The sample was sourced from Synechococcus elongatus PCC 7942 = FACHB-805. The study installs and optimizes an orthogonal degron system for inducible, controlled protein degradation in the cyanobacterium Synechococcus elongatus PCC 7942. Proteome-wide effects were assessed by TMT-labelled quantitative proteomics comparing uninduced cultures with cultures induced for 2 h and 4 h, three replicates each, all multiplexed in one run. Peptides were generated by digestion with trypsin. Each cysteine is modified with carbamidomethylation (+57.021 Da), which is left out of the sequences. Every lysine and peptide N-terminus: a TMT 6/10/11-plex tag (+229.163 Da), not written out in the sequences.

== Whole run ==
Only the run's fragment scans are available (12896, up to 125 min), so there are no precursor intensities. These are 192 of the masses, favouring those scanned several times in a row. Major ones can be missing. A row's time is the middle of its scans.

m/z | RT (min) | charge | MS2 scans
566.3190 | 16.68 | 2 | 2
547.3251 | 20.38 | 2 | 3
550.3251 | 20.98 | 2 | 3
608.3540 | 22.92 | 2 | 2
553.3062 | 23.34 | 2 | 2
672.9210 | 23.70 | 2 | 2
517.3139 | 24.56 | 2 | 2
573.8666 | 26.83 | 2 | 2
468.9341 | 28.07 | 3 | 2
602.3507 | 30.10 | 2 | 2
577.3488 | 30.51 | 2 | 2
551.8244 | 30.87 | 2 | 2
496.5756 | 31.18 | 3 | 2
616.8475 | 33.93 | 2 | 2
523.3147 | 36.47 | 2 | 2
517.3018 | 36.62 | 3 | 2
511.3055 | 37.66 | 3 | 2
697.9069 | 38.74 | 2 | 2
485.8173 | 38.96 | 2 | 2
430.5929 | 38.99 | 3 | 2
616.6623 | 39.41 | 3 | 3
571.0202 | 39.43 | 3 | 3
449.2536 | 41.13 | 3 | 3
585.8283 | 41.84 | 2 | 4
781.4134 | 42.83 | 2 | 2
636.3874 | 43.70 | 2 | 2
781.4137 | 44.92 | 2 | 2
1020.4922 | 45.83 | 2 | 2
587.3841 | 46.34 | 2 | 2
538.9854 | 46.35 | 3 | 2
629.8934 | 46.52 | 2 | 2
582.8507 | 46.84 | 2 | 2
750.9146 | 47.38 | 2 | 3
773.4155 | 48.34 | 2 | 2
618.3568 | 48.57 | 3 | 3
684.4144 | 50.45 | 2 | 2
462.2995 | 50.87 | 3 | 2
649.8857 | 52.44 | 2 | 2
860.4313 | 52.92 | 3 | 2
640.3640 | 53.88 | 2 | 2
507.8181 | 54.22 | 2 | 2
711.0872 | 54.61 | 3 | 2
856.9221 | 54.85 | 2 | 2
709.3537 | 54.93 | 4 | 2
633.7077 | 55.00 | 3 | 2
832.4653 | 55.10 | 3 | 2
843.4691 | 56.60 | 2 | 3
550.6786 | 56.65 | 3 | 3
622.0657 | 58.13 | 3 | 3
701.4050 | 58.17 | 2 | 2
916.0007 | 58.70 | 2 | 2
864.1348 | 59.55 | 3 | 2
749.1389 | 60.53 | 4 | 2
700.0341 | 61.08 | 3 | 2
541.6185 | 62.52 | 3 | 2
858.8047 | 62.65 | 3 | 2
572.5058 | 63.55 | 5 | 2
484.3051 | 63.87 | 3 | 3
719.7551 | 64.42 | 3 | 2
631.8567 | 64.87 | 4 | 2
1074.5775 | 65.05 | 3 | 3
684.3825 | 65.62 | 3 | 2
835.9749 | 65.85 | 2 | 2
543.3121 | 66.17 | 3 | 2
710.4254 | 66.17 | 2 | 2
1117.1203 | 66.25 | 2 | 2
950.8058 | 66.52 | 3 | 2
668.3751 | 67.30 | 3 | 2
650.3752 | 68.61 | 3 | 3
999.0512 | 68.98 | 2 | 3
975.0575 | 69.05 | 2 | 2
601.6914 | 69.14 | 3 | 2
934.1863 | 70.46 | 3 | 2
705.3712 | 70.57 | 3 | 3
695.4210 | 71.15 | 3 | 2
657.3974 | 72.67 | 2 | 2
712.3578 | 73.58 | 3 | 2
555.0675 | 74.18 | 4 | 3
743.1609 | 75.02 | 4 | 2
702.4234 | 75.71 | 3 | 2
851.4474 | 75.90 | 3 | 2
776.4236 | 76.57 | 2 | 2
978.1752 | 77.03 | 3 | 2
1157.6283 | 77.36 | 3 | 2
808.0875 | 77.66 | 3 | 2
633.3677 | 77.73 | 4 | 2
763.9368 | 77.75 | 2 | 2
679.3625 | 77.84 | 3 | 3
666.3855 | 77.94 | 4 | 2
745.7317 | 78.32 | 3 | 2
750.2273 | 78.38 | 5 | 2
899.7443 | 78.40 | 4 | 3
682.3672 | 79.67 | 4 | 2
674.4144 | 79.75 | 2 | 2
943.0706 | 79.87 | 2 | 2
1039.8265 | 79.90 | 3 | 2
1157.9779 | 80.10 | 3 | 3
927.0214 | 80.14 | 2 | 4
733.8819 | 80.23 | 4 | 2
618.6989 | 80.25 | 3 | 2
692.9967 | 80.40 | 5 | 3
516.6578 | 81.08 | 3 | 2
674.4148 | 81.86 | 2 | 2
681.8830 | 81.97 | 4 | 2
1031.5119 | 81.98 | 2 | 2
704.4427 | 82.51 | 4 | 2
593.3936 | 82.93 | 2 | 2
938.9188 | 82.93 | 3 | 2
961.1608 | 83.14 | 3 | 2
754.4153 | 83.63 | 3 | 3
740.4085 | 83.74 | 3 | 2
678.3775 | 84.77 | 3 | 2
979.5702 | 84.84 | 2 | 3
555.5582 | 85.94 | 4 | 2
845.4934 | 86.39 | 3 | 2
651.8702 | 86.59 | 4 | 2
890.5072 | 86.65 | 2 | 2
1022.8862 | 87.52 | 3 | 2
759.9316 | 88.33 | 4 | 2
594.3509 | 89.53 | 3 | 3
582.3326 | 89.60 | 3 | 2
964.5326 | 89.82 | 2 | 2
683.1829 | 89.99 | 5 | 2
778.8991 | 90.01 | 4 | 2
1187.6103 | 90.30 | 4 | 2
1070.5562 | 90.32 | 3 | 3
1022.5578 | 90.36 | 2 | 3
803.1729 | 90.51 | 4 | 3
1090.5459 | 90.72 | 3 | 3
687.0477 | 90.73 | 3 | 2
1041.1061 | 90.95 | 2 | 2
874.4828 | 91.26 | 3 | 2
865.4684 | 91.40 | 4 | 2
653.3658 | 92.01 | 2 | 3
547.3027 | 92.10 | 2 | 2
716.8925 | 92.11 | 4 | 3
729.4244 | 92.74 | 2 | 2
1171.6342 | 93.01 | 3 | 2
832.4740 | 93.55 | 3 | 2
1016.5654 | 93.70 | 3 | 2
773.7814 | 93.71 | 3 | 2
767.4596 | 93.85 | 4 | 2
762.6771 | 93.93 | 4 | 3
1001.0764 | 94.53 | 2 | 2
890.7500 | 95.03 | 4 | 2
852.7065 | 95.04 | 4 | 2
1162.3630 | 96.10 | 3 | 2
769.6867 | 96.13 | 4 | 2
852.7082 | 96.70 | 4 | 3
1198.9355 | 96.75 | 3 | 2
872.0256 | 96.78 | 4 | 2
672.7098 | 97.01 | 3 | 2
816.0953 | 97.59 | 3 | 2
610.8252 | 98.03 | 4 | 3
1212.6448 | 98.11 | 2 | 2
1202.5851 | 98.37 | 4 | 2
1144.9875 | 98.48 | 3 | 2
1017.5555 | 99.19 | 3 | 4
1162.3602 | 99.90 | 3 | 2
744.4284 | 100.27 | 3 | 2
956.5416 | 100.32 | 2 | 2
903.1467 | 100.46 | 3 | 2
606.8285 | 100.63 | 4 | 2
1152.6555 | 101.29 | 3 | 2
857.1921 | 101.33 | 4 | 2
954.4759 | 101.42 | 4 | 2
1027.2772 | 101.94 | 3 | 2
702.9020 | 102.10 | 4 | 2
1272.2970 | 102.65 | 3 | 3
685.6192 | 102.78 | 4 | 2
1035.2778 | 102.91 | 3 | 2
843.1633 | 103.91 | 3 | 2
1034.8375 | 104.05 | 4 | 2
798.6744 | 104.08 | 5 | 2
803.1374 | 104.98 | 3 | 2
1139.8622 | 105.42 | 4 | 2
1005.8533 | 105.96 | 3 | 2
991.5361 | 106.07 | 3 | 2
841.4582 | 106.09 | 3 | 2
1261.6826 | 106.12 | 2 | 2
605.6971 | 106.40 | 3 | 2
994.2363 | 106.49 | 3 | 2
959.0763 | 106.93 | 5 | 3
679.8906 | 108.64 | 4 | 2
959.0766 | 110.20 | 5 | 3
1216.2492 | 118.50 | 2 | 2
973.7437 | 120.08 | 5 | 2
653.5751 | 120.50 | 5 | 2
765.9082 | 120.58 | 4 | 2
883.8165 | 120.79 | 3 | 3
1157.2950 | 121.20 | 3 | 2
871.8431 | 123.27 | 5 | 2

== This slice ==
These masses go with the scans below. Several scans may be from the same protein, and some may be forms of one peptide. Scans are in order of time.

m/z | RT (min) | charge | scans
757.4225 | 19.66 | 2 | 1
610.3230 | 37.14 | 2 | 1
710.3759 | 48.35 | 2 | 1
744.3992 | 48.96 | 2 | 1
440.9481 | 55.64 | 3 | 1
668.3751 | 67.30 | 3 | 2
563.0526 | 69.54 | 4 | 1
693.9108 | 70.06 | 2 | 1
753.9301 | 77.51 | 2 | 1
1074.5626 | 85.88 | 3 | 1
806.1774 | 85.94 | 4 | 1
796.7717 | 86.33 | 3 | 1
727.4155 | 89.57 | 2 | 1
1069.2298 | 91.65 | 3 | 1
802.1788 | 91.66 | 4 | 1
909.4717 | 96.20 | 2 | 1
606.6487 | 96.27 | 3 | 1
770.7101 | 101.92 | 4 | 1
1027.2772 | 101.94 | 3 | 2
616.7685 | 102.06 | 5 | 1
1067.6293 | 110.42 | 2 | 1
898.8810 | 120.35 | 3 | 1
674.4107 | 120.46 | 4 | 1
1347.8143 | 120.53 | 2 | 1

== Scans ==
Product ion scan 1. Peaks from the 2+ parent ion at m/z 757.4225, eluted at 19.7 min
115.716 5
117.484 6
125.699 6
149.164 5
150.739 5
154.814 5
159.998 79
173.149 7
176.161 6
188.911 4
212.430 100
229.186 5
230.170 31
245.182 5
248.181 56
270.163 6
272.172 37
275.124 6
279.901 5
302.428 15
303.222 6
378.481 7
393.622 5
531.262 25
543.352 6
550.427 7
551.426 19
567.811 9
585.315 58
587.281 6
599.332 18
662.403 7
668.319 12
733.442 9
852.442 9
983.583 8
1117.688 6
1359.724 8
Putative peptide: GEDHIANTAK [90%]
Source protein: Glutamate--tRNA ligase (gltX, Q8L1E5)
Peak assignments: 230.170 is tag ion, 531.262 is b3, 662.403 is y4, 668.319 is b4, 733.442 is y5, 852.442 is b6, 983.583 is y7

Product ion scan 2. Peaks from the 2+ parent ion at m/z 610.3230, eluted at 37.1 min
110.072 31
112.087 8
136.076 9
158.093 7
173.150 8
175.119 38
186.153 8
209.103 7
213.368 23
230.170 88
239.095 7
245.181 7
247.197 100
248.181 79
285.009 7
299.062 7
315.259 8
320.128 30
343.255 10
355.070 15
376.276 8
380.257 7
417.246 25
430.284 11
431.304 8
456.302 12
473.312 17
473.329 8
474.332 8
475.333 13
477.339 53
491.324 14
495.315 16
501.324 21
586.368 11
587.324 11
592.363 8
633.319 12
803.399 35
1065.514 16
Putative peptide: IEDTDLER [99%]
Source protein: Glutamate--tRNA ligase (gltX, Q8L1E5)
Peak assignments: 112.087 is imm. R-NH3, 158.093 is y1-NH3, 175.119 is y1, 230.170 is tag ion, 315.259 is a1, 343.255 is b1, 417.246 is y3, 587.324 is b3, 633.319 is y5, 803.399 is b5

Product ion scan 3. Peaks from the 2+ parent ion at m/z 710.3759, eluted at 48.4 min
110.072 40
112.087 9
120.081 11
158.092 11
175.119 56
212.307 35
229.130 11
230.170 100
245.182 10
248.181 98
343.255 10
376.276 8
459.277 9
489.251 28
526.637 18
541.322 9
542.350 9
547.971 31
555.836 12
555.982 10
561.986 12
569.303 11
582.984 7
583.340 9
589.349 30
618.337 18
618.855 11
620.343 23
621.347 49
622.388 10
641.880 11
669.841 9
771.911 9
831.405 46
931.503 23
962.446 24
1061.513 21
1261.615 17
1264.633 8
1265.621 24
Putative peptide: GSDLGGDMVIAR [90%]
Source protein: Glutamate--tRNA ligase (gltX, Q8L1E5)
Peak assignments: 112.087 is imm. R-NH3, 158.092 is y1-NH3, 175.119 is y1, 229.130 is y2-NH3, 230.170 is tag ion, 489.251 is b3, 589.349 is y5, 831.405 is b7, 931.503 is y9, 962.446 is b8, 1061.513 is b9

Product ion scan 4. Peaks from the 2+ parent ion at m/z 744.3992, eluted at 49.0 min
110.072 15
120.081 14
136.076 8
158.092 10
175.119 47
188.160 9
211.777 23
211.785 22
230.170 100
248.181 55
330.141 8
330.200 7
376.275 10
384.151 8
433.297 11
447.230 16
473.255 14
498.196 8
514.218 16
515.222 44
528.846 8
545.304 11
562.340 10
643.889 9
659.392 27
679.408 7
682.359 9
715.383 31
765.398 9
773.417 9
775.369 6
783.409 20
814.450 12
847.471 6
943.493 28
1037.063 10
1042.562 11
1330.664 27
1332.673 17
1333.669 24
Putative peptide: GGELEVEVVGDR [99%]
Source protein: Phenazine biosynthesis PhzC/PhzF protein (Synpcc7942_1598, Q31MU1)
Peak assignments: 158.092 is y1-NH3, 175.119 is y1, 230.170 is tag ion, 330.141 is y3-NH3, 473.255 is b3, 545.304 is y5, 715.383 is b5, 773.417 is y7, 814.450 is b6, 943.493 is b7, 1042.562 is b8

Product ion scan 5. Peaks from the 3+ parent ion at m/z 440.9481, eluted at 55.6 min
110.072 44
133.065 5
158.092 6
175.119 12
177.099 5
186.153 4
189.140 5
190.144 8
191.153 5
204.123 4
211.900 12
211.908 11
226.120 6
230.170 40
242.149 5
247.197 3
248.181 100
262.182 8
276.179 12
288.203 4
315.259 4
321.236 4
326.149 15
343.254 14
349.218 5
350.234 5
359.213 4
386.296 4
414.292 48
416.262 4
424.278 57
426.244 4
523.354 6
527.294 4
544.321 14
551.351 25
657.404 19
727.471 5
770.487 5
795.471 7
Putative peptide: LAHLLQQLR [99%]
Source protein: Transcriptional regulator, XRE family (Synpcc7942_0077, Q31S60)
Peak assignments: 110.072 is imm. H, 158.092 is y1-NH3, 175.119 is y1, 230.170 is tag ion, 242.149 is int(LQ), 276.179 is b3^2, 288.203 is y2, 315.259 is a1, 343.254 is b1, 386.296 is a2, 414.292 is b2, 416.262 is y3, 523.354 is a3, 527.294 is y4-NH3, 544.321 is y4, 551.351 is b3, 657.404 is y5, 770.487 is y6

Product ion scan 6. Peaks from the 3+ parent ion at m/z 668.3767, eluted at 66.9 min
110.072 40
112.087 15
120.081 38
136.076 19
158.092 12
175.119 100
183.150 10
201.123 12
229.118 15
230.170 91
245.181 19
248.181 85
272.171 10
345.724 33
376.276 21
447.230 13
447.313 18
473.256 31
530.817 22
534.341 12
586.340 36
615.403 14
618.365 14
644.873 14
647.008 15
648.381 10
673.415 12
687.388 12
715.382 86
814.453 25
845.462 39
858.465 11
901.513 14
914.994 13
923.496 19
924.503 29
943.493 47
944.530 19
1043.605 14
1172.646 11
Against scan 4, this peptide measures about 515.32 Da heavier. The peaks in common include scan 4's b3, b5, b6, b7 and y1.
Putative peptide: GGELEVEVVGDRVFLR [99%]
Source protein: Phenazine biosynthesis PhzC/PhzF protein (Synpcc7942_1598, Q31MU1)
Peak assignments: 112.087 is imm. R-NH3, 120.081 is imm. F, 158.092 is y1-NH3, 175.119 is y1, 201.123 is int(EV-CO), 229.118 is int(EV), 230.170 is tag ion, 345.724 is y5^2, 473.256 is b3, 530.817 is y9^2, 534.341 is y4, 586.340 is b4, 644.873 is y11^2, 673.415 is y5-NH3, 687.388 is a5, 715.382 is b5, 814.453 is b6, 845.462 is y7-NH3, 858.465 is b14^2, 943.493 is b7, 944.530 is y8-NH3, 1043.605 is y9-NH3, 1172.646 is y10-NH3

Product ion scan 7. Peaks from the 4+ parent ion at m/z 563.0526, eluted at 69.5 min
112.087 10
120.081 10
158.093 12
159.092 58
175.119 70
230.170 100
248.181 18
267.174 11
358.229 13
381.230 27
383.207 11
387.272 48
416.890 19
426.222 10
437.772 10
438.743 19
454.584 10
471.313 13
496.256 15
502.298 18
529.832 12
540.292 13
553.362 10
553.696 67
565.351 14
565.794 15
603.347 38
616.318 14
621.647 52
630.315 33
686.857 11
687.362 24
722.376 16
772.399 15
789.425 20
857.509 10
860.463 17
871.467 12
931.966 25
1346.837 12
Putative peptide: FRIDDDREIAWTDLVR [99%]
Source protein: Glutamate--tRNA ligase (gltX, Q8L1E5)
Peak assignments: 112.087 is imm. R-NH3, 120.081 is imm. F, 158.093 is y1-NH3, 159.092 is imm. W, 175.119 is y1, 230.170 is tag ion, 267.174 is b2^2, 381.230 is b4^2, 383.207 is b7^3, 387.272 is y3, 426.222 is b8^3, 438.743 is b5^2, 496.256 is b6^2, 502.298 is y4, 565.794 is b7-NH3^2, 603.347 is y5, 621.647 is b13^3, 630.315 is b8-NH3^2, 686.857 is b9-NH3^2, 687.362 is y11^2, 722.376 is b10-NH3^2, 772.399 is y6-NH3, 789.425 is y6, 860.463 is y7, 931.966 is b13^2

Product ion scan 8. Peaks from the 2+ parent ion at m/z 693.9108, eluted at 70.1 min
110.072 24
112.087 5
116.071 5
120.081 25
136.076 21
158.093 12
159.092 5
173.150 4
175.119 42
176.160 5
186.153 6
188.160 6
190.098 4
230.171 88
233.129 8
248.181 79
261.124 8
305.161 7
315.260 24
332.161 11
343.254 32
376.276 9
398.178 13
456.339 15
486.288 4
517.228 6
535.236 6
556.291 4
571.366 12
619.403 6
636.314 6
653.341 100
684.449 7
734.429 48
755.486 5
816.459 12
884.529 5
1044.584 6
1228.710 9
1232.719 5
Putative peptide: LIDLAEQSIR [99%]
Source protein: RNA-binding S4 (Synpcc7942_1503, Q31N36)
Peak assignments: 112.087 is imm. R-NH3, 158.093 is y1-NH3, 175.119 is y1, 230.171 is tag ion, 315.260 is a1, 343.254 is b1, 456.339 is b2, 571.366 is b3, 684.449 is b4, 755.486 is b5, 816.459 is y7, 884.529 is b6
Likely also present: IIYDPYAFR (2+, m/z 693.88): 556.291 is y4, 619.403 is b3, 653.341 is y5, 734.429 is b4

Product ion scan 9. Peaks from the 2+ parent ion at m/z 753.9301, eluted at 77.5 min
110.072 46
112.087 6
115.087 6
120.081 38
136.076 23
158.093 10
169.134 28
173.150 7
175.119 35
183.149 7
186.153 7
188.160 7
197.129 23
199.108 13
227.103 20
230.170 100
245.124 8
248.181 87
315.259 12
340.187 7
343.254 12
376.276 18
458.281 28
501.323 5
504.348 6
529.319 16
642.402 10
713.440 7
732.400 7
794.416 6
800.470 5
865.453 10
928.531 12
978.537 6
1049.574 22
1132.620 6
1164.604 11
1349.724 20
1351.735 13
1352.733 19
Putative peptide: LDAIASAGFGLSR [99%]
Source protein: RNA-binding S4 (Synpcc7942_1503, Q31N36)
Peak assignments: 112.087 is imm. R-NH3, 120.081 is imm. F, 158.093 is y1-NH3, 175.119 is y1, 230.170 is tag ion, 245.124 is y2-NH3, 315.259 is a1, 343.254 is b1, 458.281 is b2, 501.323 is a3, 529.319 is b3, 642.402 is b4, 713.440 is b5, 794.416 is y8, 800.470 is b6, 865.453 is y9, 928.531 is b8, 978.537 is y10, 1049.574 is y11, 1132.620 is b10, 1164.604 is y12

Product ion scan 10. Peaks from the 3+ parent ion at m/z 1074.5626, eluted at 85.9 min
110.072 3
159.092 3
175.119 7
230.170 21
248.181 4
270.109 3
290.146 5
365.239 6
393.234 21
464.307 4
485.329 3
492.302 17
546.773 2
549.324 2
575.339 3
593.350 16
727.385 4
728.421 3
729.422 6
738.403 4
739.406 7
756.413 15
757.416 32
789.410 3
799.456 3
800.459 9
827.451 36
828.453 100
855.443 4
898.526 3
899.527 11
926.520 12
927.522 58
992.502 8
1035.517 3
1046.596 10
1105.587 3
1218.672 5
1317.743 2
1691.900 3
Putative peptide: AALM[Oxidation]GSMQGPDLLTSWVLLHQAGQAQPR [60%]; alternatively AALMGSM[Oxidation]QGPDLLTSWVLLHQAGQAQPR [30%]
Source protein: Glutamate--tRNA ligase (gltX, Q8L1E5)
Peak assignments (top candidate): 110.072 is imm. H, 159.092 is imm. W, 175.119 is y1, 230.170 is tag ion, 485.329 is b3, 727.385 is y7, 855.443 is y8, 992.502 is y9, 1035.517 is b8, 1105.587 is y10, 1218.672 is y11, 1317.743 is y12, 1691.900 is y15

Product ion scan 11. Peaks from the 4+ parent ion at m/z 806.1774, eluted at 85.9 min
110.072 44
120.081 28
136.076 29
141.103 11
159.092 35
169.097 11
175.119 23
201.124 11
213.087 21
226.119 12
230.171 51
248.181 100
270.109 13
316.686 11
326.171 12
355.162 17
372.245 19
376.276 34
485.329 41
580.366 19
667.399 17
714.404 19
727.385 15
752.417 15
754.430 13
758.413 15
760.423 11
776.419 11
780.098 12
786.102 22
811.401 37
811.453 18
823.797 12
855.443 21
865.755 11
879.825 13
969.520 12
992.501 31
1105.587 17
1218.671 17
Putative peptide: AALM[Oxidation]GSMQGPDLLTSWVLLHQAGQAQPR [90%]
Source protein: Glutamate--tRNA ligase (gltX, Q8L1E5)
Peak assignments: 110.072 is imm. H, 159.092 is imm. W, 175.119 is y1, 230.171 is tag ion, 270.109 is int(GPD), 326.171 is int(PDL), 372.245 is b2, 485.329 is b3, 727.385 is y7, 752.417 is y13^2, 758.413 is b6-H2O, 776.419 is b6, 855.443 is y8, 992.501 is y9, 1105.587 is y10, 1218.671 is y11

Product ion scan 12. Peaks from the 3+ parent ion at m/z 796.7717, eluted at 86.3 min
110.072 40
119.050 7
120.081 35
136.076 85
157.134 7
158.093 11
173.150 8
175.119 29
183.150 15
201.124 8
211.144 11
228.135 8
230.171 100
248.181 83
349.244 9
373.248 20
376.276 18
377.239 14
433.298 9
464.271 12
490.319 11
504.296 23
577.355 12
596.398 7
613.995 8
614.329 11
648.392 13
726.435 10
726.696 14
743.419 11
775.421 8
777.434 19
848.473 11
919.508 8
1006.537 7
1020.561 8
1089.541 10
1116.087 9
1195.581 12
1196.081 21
Putative peptide: FSLAEAATVFDFDRVNK [99%]
Source protein: Glutamate--tRNA ligase (gltX, Q8L1E5)
Peak assignments: 120.081 is imm. F, 230.171 is tag ion, 349.244 is a1, 373.248 is y4^2, 376.276 is y1, 377.239 is b1, 464.271 is b2, 490.319 is y2, 504.296 is y6^2, 577.355 is b3, 648.392 is b4, 777.434 is b5, 848.473 is b6, 919.508 is b7, 1006.537 is y16^2, 1020.561 is b8

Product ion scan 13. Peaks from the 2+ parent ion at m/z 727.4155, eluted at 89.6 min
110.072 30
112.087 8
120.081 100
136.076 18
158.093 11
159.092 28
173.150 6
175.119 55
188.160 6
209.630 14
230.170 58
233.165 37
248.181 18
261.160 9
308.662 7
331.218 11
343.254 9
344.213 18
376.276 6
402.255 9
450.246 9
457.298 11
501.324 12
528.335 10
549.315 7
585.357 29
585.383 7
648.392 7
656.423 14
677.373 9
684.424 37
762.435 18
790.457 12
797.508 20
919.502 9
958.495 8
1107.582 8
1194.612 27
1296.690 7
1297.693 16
Putative peptide: TAVFNWLFAR [99%]
Source protein: Glutamate--tRNA ligase (gltX, Q8L1E5)
Peak assignments: 112.087 is imm. R-NH3, 120.081 is imm. F, 158.093 is y1-NH3, 159.092 is imm. W, 175.119 is y1, 230.170 is tag ion, 331.218 is b1, 402.255 is b2, 501.324 is b3, 648.392 is b4, 762.435 is b5
Likely also present: NIAGVIIVDFIDM[Oxidation]DSRR (3+, m/z 727.06): 457.298 is b2, 528.335 is b3, 585.357 is b4, 684.424 is b5, 797.508 is b6

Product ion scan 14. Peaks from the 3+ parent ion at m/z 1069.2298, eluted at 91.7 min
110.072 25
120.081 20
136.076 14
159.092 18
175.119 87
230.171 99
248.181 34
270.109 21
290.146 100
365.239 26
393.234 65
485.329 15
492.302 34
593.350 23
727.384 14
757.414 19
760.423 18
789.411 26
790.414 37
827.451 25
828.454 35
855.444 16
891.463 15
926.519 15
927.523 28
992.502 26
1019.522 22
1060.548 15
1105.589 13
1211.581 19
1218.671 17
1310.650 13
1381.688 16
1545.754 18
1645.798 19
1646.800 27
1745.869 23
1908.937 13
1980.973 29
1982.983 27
Compared with scan 11, the neutral mass is about 16.01 Da lighter. The peaks in common include scan 11's b3, y1, y7, y8, y9, y10 and y11. Shifted by that mass: scan 11's b6 to 760.423.
Putative peptide: AALMGSMQGPDLLTSWVLLHQAGQAQPR [90%]
Source protein: Glutamate--tRNA ligase (gltX, Q8L1E5)
Peak assignments: 110.072 is imm. H, 159.092 is imm. W, 175.119 is y1, 230.171 is tag ion, 270.109 is int(GPD), 485.329 is b3, 727.384 is y7, 760.423 is b6, 855.444 is y8, 891.463 is b7, 992.502 is y9, 1019.522 is b8, 1105.589 is y10, 1218.671 is y11
Likely also present: YVTYAVFTGDASILDDR (2+, m/z 1068.05): 290.146 is y2, 492.302 is b2, 593.350 is b3, 789.411 is y7, 827.451 is b5, 926.519 is b6

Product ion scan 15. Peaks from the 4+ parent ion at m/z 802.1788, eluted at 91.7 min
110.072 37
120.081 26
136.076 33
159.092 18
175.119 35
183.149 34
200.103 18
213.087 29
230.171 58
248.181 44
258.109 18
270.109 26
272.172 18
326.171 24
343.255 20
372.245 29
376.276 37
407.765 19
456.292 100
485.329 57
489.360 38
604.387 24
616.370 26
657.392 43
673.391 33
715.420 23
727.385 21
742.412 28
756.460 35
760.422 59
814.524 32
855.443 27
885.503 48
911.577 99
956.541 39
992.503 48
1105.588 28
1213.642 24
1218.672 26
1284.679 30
Same neutral mass as scan 14, at another charge and at about the same time. Shared peaks include scan 14's b3, b6, y1, y7, y8, y9, y10 and y11.
Putative peptide: AALMGSMQGPDLLTSWVLLHQAGQAQPR [90%]
Source protein: Glutamate--tRNA ligase (gltX, Q8L1E5)
Peak assignments: 110.072 is imm. H, 159.092 is imm. W, 175.119 is y1, 230.171 is tag ion, 270.109 is int(GPD), 272.172 is y2, 326.171 is int(PDL), 372.245 is b2, 485.329 is b3, 616.370 is b4, 673.391 is b5, 727.385 is y7, 742.412 is b6-H2O, 760.422 is b6, 855.443 is y8, 992.503 is y9, 1105.588 is y10, 1218.672 is y11

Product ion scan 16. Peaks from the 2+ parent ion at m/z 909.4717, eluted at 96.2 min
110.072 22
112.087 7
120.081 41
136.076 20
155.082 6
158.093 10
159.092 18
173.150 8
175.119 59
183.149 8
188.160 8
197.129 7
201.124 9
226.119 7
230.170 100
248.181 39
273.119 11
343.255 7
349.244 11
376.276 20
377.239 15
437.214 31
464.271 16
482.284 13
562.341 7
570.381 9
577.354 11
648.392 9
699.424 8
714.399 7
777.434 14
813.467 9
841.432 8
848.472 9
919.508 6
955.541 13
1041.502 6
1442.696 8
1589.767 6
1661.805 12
Compared with scan 12, the neutral mass is about 570.36 Da lighter. Shared peaks include that scan's b1, b2, b3, b4, b5, b6 and b7.
Putative peptide: FSLAEAATVFDFDR [99%]
Source protein: Glutamate--tRNA ligase (gltX, Q8L1E5)
Peak assignments: 112.087 is imm. R-NH3, 120.081 is imm. F, 158.093 is y1-NH3, 175.119 is y1, 230.170 is tag ion, 273.119 is y2-NH3, 349.244 is a1, 377.239 is b1, 437.214 is y3, 464.271 is b2, 577.354 is b3, 648.392 is b4, 777.434 is b5, 848.472 is b6, 919.508 is b7, 1041.502 is y9

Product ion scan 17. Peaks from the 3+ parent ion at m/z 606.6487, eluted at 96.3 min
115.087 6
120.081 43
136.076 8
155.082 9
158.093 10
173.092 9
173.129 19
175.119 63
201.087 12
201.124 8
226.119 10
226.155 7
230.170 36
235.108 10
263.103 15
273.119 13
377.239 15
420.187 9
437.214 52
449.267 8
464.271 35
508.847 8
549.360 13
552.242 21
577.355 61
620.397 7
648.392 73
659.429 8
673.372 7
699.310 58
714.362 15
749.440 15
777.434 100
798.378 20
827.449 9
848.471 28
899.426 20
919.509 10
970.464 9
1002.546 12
The same neutral mass as scan 16, in a different charge state and at about the same time. The peaks in common include that scan's b2, b3, b4, b5, b6, b7, y1 and y3.
Putative peptide: FSLAEAATVFDFDR [99%]
Source protein: Glutamate--tRNA ligase (gltX, Q8L1E5)
Peak assignments: 120.081 is imm. F, 155.082 is int(AT-H2O), 158.093 is y1-NH3, 173.092 is int(AT), 173.129 is int(SL-CO), 175.119 is y1, 201.087 is int(AE), 201.124 is int(SL), 230.170 is tag ion, 235.108 is int(FD-CO), 263.103 is int(FD), 273.119 is y2-NH3, 377.239 is b1, 420.187 is y3-NH3, 437.214 is y3, 464.271 is b2, 549.360 is a3, 552.242 is y4, 577.355 is b3, 620.397 is a4, 648.392 is b4, 699.310 is y5, 749.440 is a5, 777.434 is b5, 798.378 is y6, 848.471 is b6, 899.426 is y7, 919.509 is b7, 970.464 is y8, 1002.546 is b8-H2O

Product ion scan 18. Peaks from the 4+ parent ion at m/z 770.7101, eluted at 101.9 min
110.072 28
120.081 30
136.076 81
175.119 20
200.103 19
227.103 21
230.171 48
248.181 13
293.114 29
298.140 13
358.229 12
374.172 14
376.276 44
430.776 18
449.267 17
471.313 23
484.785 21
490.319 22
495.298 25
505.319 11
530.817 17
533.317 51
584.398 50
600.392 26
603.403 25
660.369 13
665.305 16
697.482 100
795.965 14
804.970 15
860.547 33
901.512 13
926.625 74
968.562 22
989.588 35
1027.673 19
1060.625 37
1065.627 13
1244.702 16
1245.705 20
Putative peptide: QILLYEALGAAVPEFAHTPLILNK [99%]
Source protein: Glutamate--tRNA ligase (gltX, Q8L1E5)
Peak assignments: 110.072 is imm. H, 120.081 is imm. F, 136.076 is imm. Y, 200.103 is int(GAA), 227.103 is int(PE), 230.171 is tag ion, 293.114 is int(YE), 358.229 is b1, 374.172 is int(PEF), 376.276 is y1, 471.313 is b2, 490.319 is y2, 584.398 is b3, 603.403 is y3, 697.482 is b4, 795.965 is y12-H2O^2, 804.970 is y12^2, 860.547 is b5, 926.625 is y6, 989.588 is b6, 1027.673 is y7, 1060.625 is b7

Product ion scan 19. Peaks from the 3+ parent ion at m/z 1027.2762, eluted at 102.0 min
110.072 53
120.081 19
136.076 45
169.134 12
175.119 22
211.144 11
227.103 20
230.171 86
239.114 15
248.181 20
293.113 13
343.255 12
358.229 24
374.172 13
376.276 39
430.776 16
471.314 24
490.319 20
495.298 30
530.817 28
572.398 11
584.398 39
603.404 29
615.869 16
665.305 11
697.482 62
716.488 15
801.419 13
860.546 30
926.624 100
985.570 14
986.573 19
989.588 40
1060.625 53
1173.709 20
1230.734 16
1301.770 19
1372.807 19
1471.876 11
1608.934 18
Same neutral mass as scan 18, at another charge and at about the same time. Shared peaks include scan 18's b4, b5, b6, b7, y1, y2, y3 and y6.
Putative peptide: QILLYEALGAAVPEFAHTPLILNK [99%]
Source protein: Glutamate--tRNA ligase (gltX, Q8L1E5)
Peak assignments: 110.072 is imm. H, 120.081 is imm. F, 136.076 is imm. Y, 211.144 is int(PL), 227.103 is int(PE), 230.171 is tag ion, 239.114 is int(HT), 293.113 is int(YE), 358.229 is b1, 374.172 is int(PEF), 376.276 is y1, 471.314 is b2, 490.319 is y2, 584.398 is b3, 603.404 is y3, 697.482 is b4, 716.488 is y4, 860.546 is b5, 926.624 is y6, 989.588 is b6, 1060.625 is b7, 1173.709 is b8, 1230.734 is b9, 1301.770 is b10, 1372.807 is b11, 1471.876 is b12, 1608.934 is y12

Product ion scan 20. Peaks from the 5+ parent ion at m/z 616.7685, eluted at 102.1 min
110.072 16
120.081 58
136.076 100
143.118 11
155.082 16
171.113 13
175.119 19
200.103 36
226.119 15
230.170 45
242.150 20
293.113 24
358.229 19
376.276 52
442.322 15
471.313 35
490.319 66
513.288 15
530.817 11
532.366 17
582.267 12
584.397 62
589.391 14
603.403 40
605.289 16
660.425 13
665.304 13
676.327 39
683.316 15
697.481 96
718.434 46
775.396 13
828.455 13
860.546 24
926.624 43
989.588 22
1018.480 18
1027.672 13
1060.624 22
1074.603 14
The same neutral mass as scan 19, at another charge and at about the same time. The peaks in common include scan 19's b4, b5, b6, b7, y1, y2, y3 and y6.
Putative peptide: QILLYEALGAAVPEFAHTPLILNK [99%]
Source protein: Glutamate--tRNA ligase (gltX, Q8L1E5)
Peak assignments: 110.072 is imm. H, 120.081 is imm. F, 136.076 is imm. Y, 143.118 is int(LG-CO), 171.113 is int(LG), 200.103 is int(GAA), 230.170 is tag ion, 242.150 is int(ALG), 293.113 is int(YE), 358.229 is b1, 376.276 is y1, 471.313 is b2, 490.319 is y2, 582.267 is int(PEFAH), 584.397 is b3, 603.403 is y3, 683.316 is int(PEFAHT), 697.481 is b4, 860.546 is b5, 926.624 is y6, 989.588 is b6, 1027.672 is y7, 1060.624 is b7

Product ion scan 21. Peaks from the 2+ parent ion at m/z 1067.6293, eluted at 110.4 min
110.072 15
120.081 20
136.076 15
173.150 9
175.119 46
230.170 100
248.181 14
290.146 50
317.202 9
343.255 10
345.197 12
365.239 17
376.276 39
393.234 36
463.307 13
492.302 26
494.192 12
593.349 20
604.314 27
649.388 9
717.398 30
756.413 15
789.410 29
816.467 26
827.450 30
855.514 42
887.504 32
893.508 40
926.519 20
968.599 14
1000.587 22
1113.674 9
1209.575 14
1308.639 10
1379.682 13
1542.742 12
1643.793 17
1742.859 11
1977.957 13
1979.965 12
Putative peptide: SASELVALLQPFWSK [90%]
Source protein: Glutamate--tRNA ligase (gltX, Q8L1E5)
Peak assignments: 120.081 is imm. F, 230.170 is tag ion, 317.202 is b1, 376.276 is y1, 463.307 is y2, 604.314 is b4, 649.388 is y3, 717.398 is b5, 816.467 is b6, 887.504 is b7, 893.508 is y5, 1000.587 is b8, 1113.674 is b9

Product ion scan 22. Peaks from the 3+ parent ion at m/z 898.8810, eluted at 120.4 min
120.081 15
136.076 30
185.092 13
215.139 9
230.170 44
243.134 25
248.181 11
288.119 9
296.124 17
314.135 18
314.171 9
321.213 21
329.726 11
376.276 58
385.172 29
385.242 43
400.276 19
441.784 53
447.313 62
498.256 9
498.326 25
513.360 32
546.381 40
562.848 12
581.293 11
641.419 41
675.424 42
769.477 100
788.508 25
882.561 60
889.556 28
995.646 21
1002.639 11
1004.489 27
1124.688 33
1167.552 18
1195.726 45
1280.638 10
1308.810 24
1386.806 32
Putative peptide: AVLQQILEALPSEALTLEVAK [90%]
Source protein: Glutamate--tRNA ligase (gltX, Q8L1E5)
Peak assignments: 185.092 is int(PS), 215.139 is int(LT), 230.170 is tag ion, 243.134 is int(LE), 288.119 is int(SEA), 296.124 is int(PSE-H2O), 314.135 is int(PSE), 314.171 is int(LEA), 376.276 is y1, 385.172 is int(PSEA), 400.276 is b2, 447.313 is y2, 498.256 is int(PSEAL), 513.360 is b3, 546.381 is y3, 641.419 is b4, 675.424 is y4, 769.477 is b5, 788.508 is y5, 882.561 is b6, 889.556 is y6, 995.646 is b7, 1002.639 is y7, 1124.688 is b8, 1195.726 is b9, 1308.810 is b10, 1386.806 is y11

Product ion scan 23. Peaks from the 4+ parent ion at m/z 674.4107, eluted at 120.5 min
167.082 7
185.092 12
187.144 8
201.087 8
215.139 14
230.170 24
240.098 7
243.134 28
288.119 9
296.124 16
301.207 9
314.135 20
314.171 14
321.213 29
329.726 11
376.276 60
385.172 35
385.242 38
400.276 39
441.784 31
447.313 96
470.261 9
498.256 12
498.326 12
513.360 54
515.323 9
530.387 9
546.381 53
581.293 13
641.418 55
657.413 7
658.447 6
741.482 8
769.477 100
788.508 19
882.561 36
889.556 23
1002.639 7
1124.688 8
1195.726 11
The same neutral mass as scan 22, in a different charge state and at about the same time. The peaks in common include scan 22's b8, b9, y1, y2, y3, y5, y6 and y7.
Putative peptide: AVLQQILEALPSEALTLEVAK [99%]
Source protein: Glutamate--tRNA ligase (gltX, Q8L1E5)
Peak assignments: 167.082 is int(PS-H2O), 185.092 is int(PS), 187.144 is int(LT-CO), 201.087 is int(EA), 215.139 is int(LT), 230.170 is tag ion, 243.134 is int(LE), 288.119 is int(SEA), 296.124 is int(PSE-H2O), 301.207 is b1, 314.135 is int(PSE), 314.171 is int(LEA), 376.276 is y1, 385.172 is int(PSEA), 400.276 is b2, 447.313 is y2, 498.256 is int(PSEAL), 513.360 is b3, 546.381 is y3, 641.418 is b4, 657.413 is y4-H2O, 741.482 is a5, 769.477 is b5, 788.508 is y5, 882.561 is b6, 889.556 is y6, 1002.639 is y7, 1124.688 is b8, 1195.726 is b9

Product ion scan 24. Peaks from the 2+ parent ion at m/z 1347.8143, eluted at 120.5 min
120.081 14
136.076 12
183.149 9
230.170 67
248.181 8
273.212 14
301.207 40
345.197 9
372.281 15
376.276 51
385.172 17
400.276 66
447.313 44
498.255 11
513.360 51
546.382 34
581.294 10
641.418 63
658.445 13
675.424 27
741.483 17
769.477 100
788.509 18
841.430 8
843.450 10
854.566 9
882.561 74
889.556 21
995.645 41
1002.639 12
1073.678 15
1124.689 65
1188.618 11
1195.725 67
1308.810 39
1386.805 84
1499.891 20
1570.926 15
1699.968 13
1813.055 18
The same neutral mass as scan 23, in a different charge state and at about the same time. Recurring here: scan 23's b8, b9, y1, y2, y3, y5, y6 and y7.
Putative peptide: AVLQQILEALPSEALTLEVAK [99%]
Source protein: Glutamate--tRNA ligase (gltX, Q8L1E5)
Peak assignments: 230.170 is tag ion, 273.212 is a1, 301.207 is b1, 372.281 is a2, 376.276 is y1, 385.172 is int(PSEA), 400.276 is b2, 447.313 is y2, 498.255 is int(PSEAL), 513.360 is b3, 546.382 is y3, 641.418 is b4, 675.424 is y4, 741.483 is a5, 769.477 is b5, 788.509 is y5, 854.566 is a6, 882.561 is b6, 889.556 is y6, 995.645 is b7, 1002.639 is y7, 1073.678 is y8, 1124.689 is b8, 1195.725 is b9, 1308.810 is b10, 1386.805 is y11, 1499.891 is y12, 1570.926 is y13, 1699.968 is y14, 1813.055 is y15

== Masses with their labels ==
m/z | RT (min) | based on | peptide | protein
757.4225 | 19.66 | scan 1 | GEDHIANTAK | gltX
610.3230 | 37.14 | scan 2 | IEDTDLER | gltX
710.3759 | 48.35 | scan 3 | GSDLGGDMVIAR | gltX
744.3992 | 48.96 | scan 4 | GGELEVEVVGDR | Phenazine biosynthesis PhzC/PhzF protein (Q31MU1)
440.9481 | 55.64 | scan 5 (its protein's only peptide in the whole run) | LAHLLQQLR | Transcriptional regulator, XRE family (Q31S60) (rests on one peptide)
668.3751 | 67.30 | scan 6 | GGELEVEVVGDRVFLR | Phenazine biosynthesis PhzC/PhzF protein (Q31MU1)
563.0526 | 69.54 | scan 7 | FRIDDDREIAWTDLVR | gltX
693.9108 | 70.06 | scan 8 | LIDLAEQSIR | RNA-binding S4 (Q31N36)
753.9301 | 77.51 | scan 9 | LDAIASAGFGLSR | RNA-binding S4 (Q31N36)
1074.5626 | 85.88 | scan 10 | AALM[Oxidation]GSMQGPDLLTSWVLLHQAGQAQPR (site uncertain) | gltX
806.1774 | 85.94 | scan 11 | AALM[Oxidation]GSMQGPDLLTSWVLLHQAGQAQPR | gltX
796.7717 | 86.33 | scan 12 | FSLAEAATVFDFDRVNK | gltX
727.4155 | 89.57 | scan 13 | TAVFNWLFAR | gltX
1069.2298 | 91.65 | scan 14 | AALMGSMQGPDLLTSWVLLHQAGQAQPR | gltX
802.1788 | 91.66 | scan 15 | AALMGSMQGPDLLTSWVLLHQAGQAQPR | gltX
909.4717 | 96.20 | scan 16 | FSLAEAATVFDFDR | gltX
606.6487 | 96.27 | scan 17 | FSLAEAATVFDFDR | gltX
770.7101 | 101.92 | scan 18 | QILLYEALGAAVPEFAHTPLILNK | gltX
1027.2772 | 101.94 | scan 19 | QILLYEALGAAVPEFAHTPLILNK | gltX
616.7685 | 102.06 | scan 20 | QILLYEALGAAVPEFAHTPLILNK | gltX
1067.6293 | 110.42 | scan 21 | SASELVALLQPFWSK | gltX
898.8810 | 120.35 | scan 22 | AVLQQILEALPSEALTLEVAK | gltX
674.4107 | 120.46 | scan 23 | AVLQQILEALPSEALTLEVAK | gltX
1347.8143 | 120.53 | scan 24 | AVLQQILEALPSEALTLEVAK | gltX

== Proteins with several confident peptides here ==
- Scans 1, 2, 3, 7, 10, 11, 12, 13, 14, 15, 16, 17, 18, 19, 20, 21, 22, 23 and 24: 11 peptides of Glutamate--tRNA ligase (gltX, Q8L1E5). These scans cover residues 22-31, 41-48, 147-162, 169-180, 211-244, 290-306, 328-342, 401-421 and 444-471 of its 481 residues.
- Scans 4 and 6: 2 peptides of Phenazine biosynthesis PhzC/PhzF protein (Synpcc7942_1598, Q31MU1). These scans cover residues 237-252 of its 264 residues.
- Scans 8 and 9: 2 peptides of RNA-binding S4 (Synpcc7942_1503, Q31N36). These scans cover residues 20-29 and 186-198 of its 259 residues.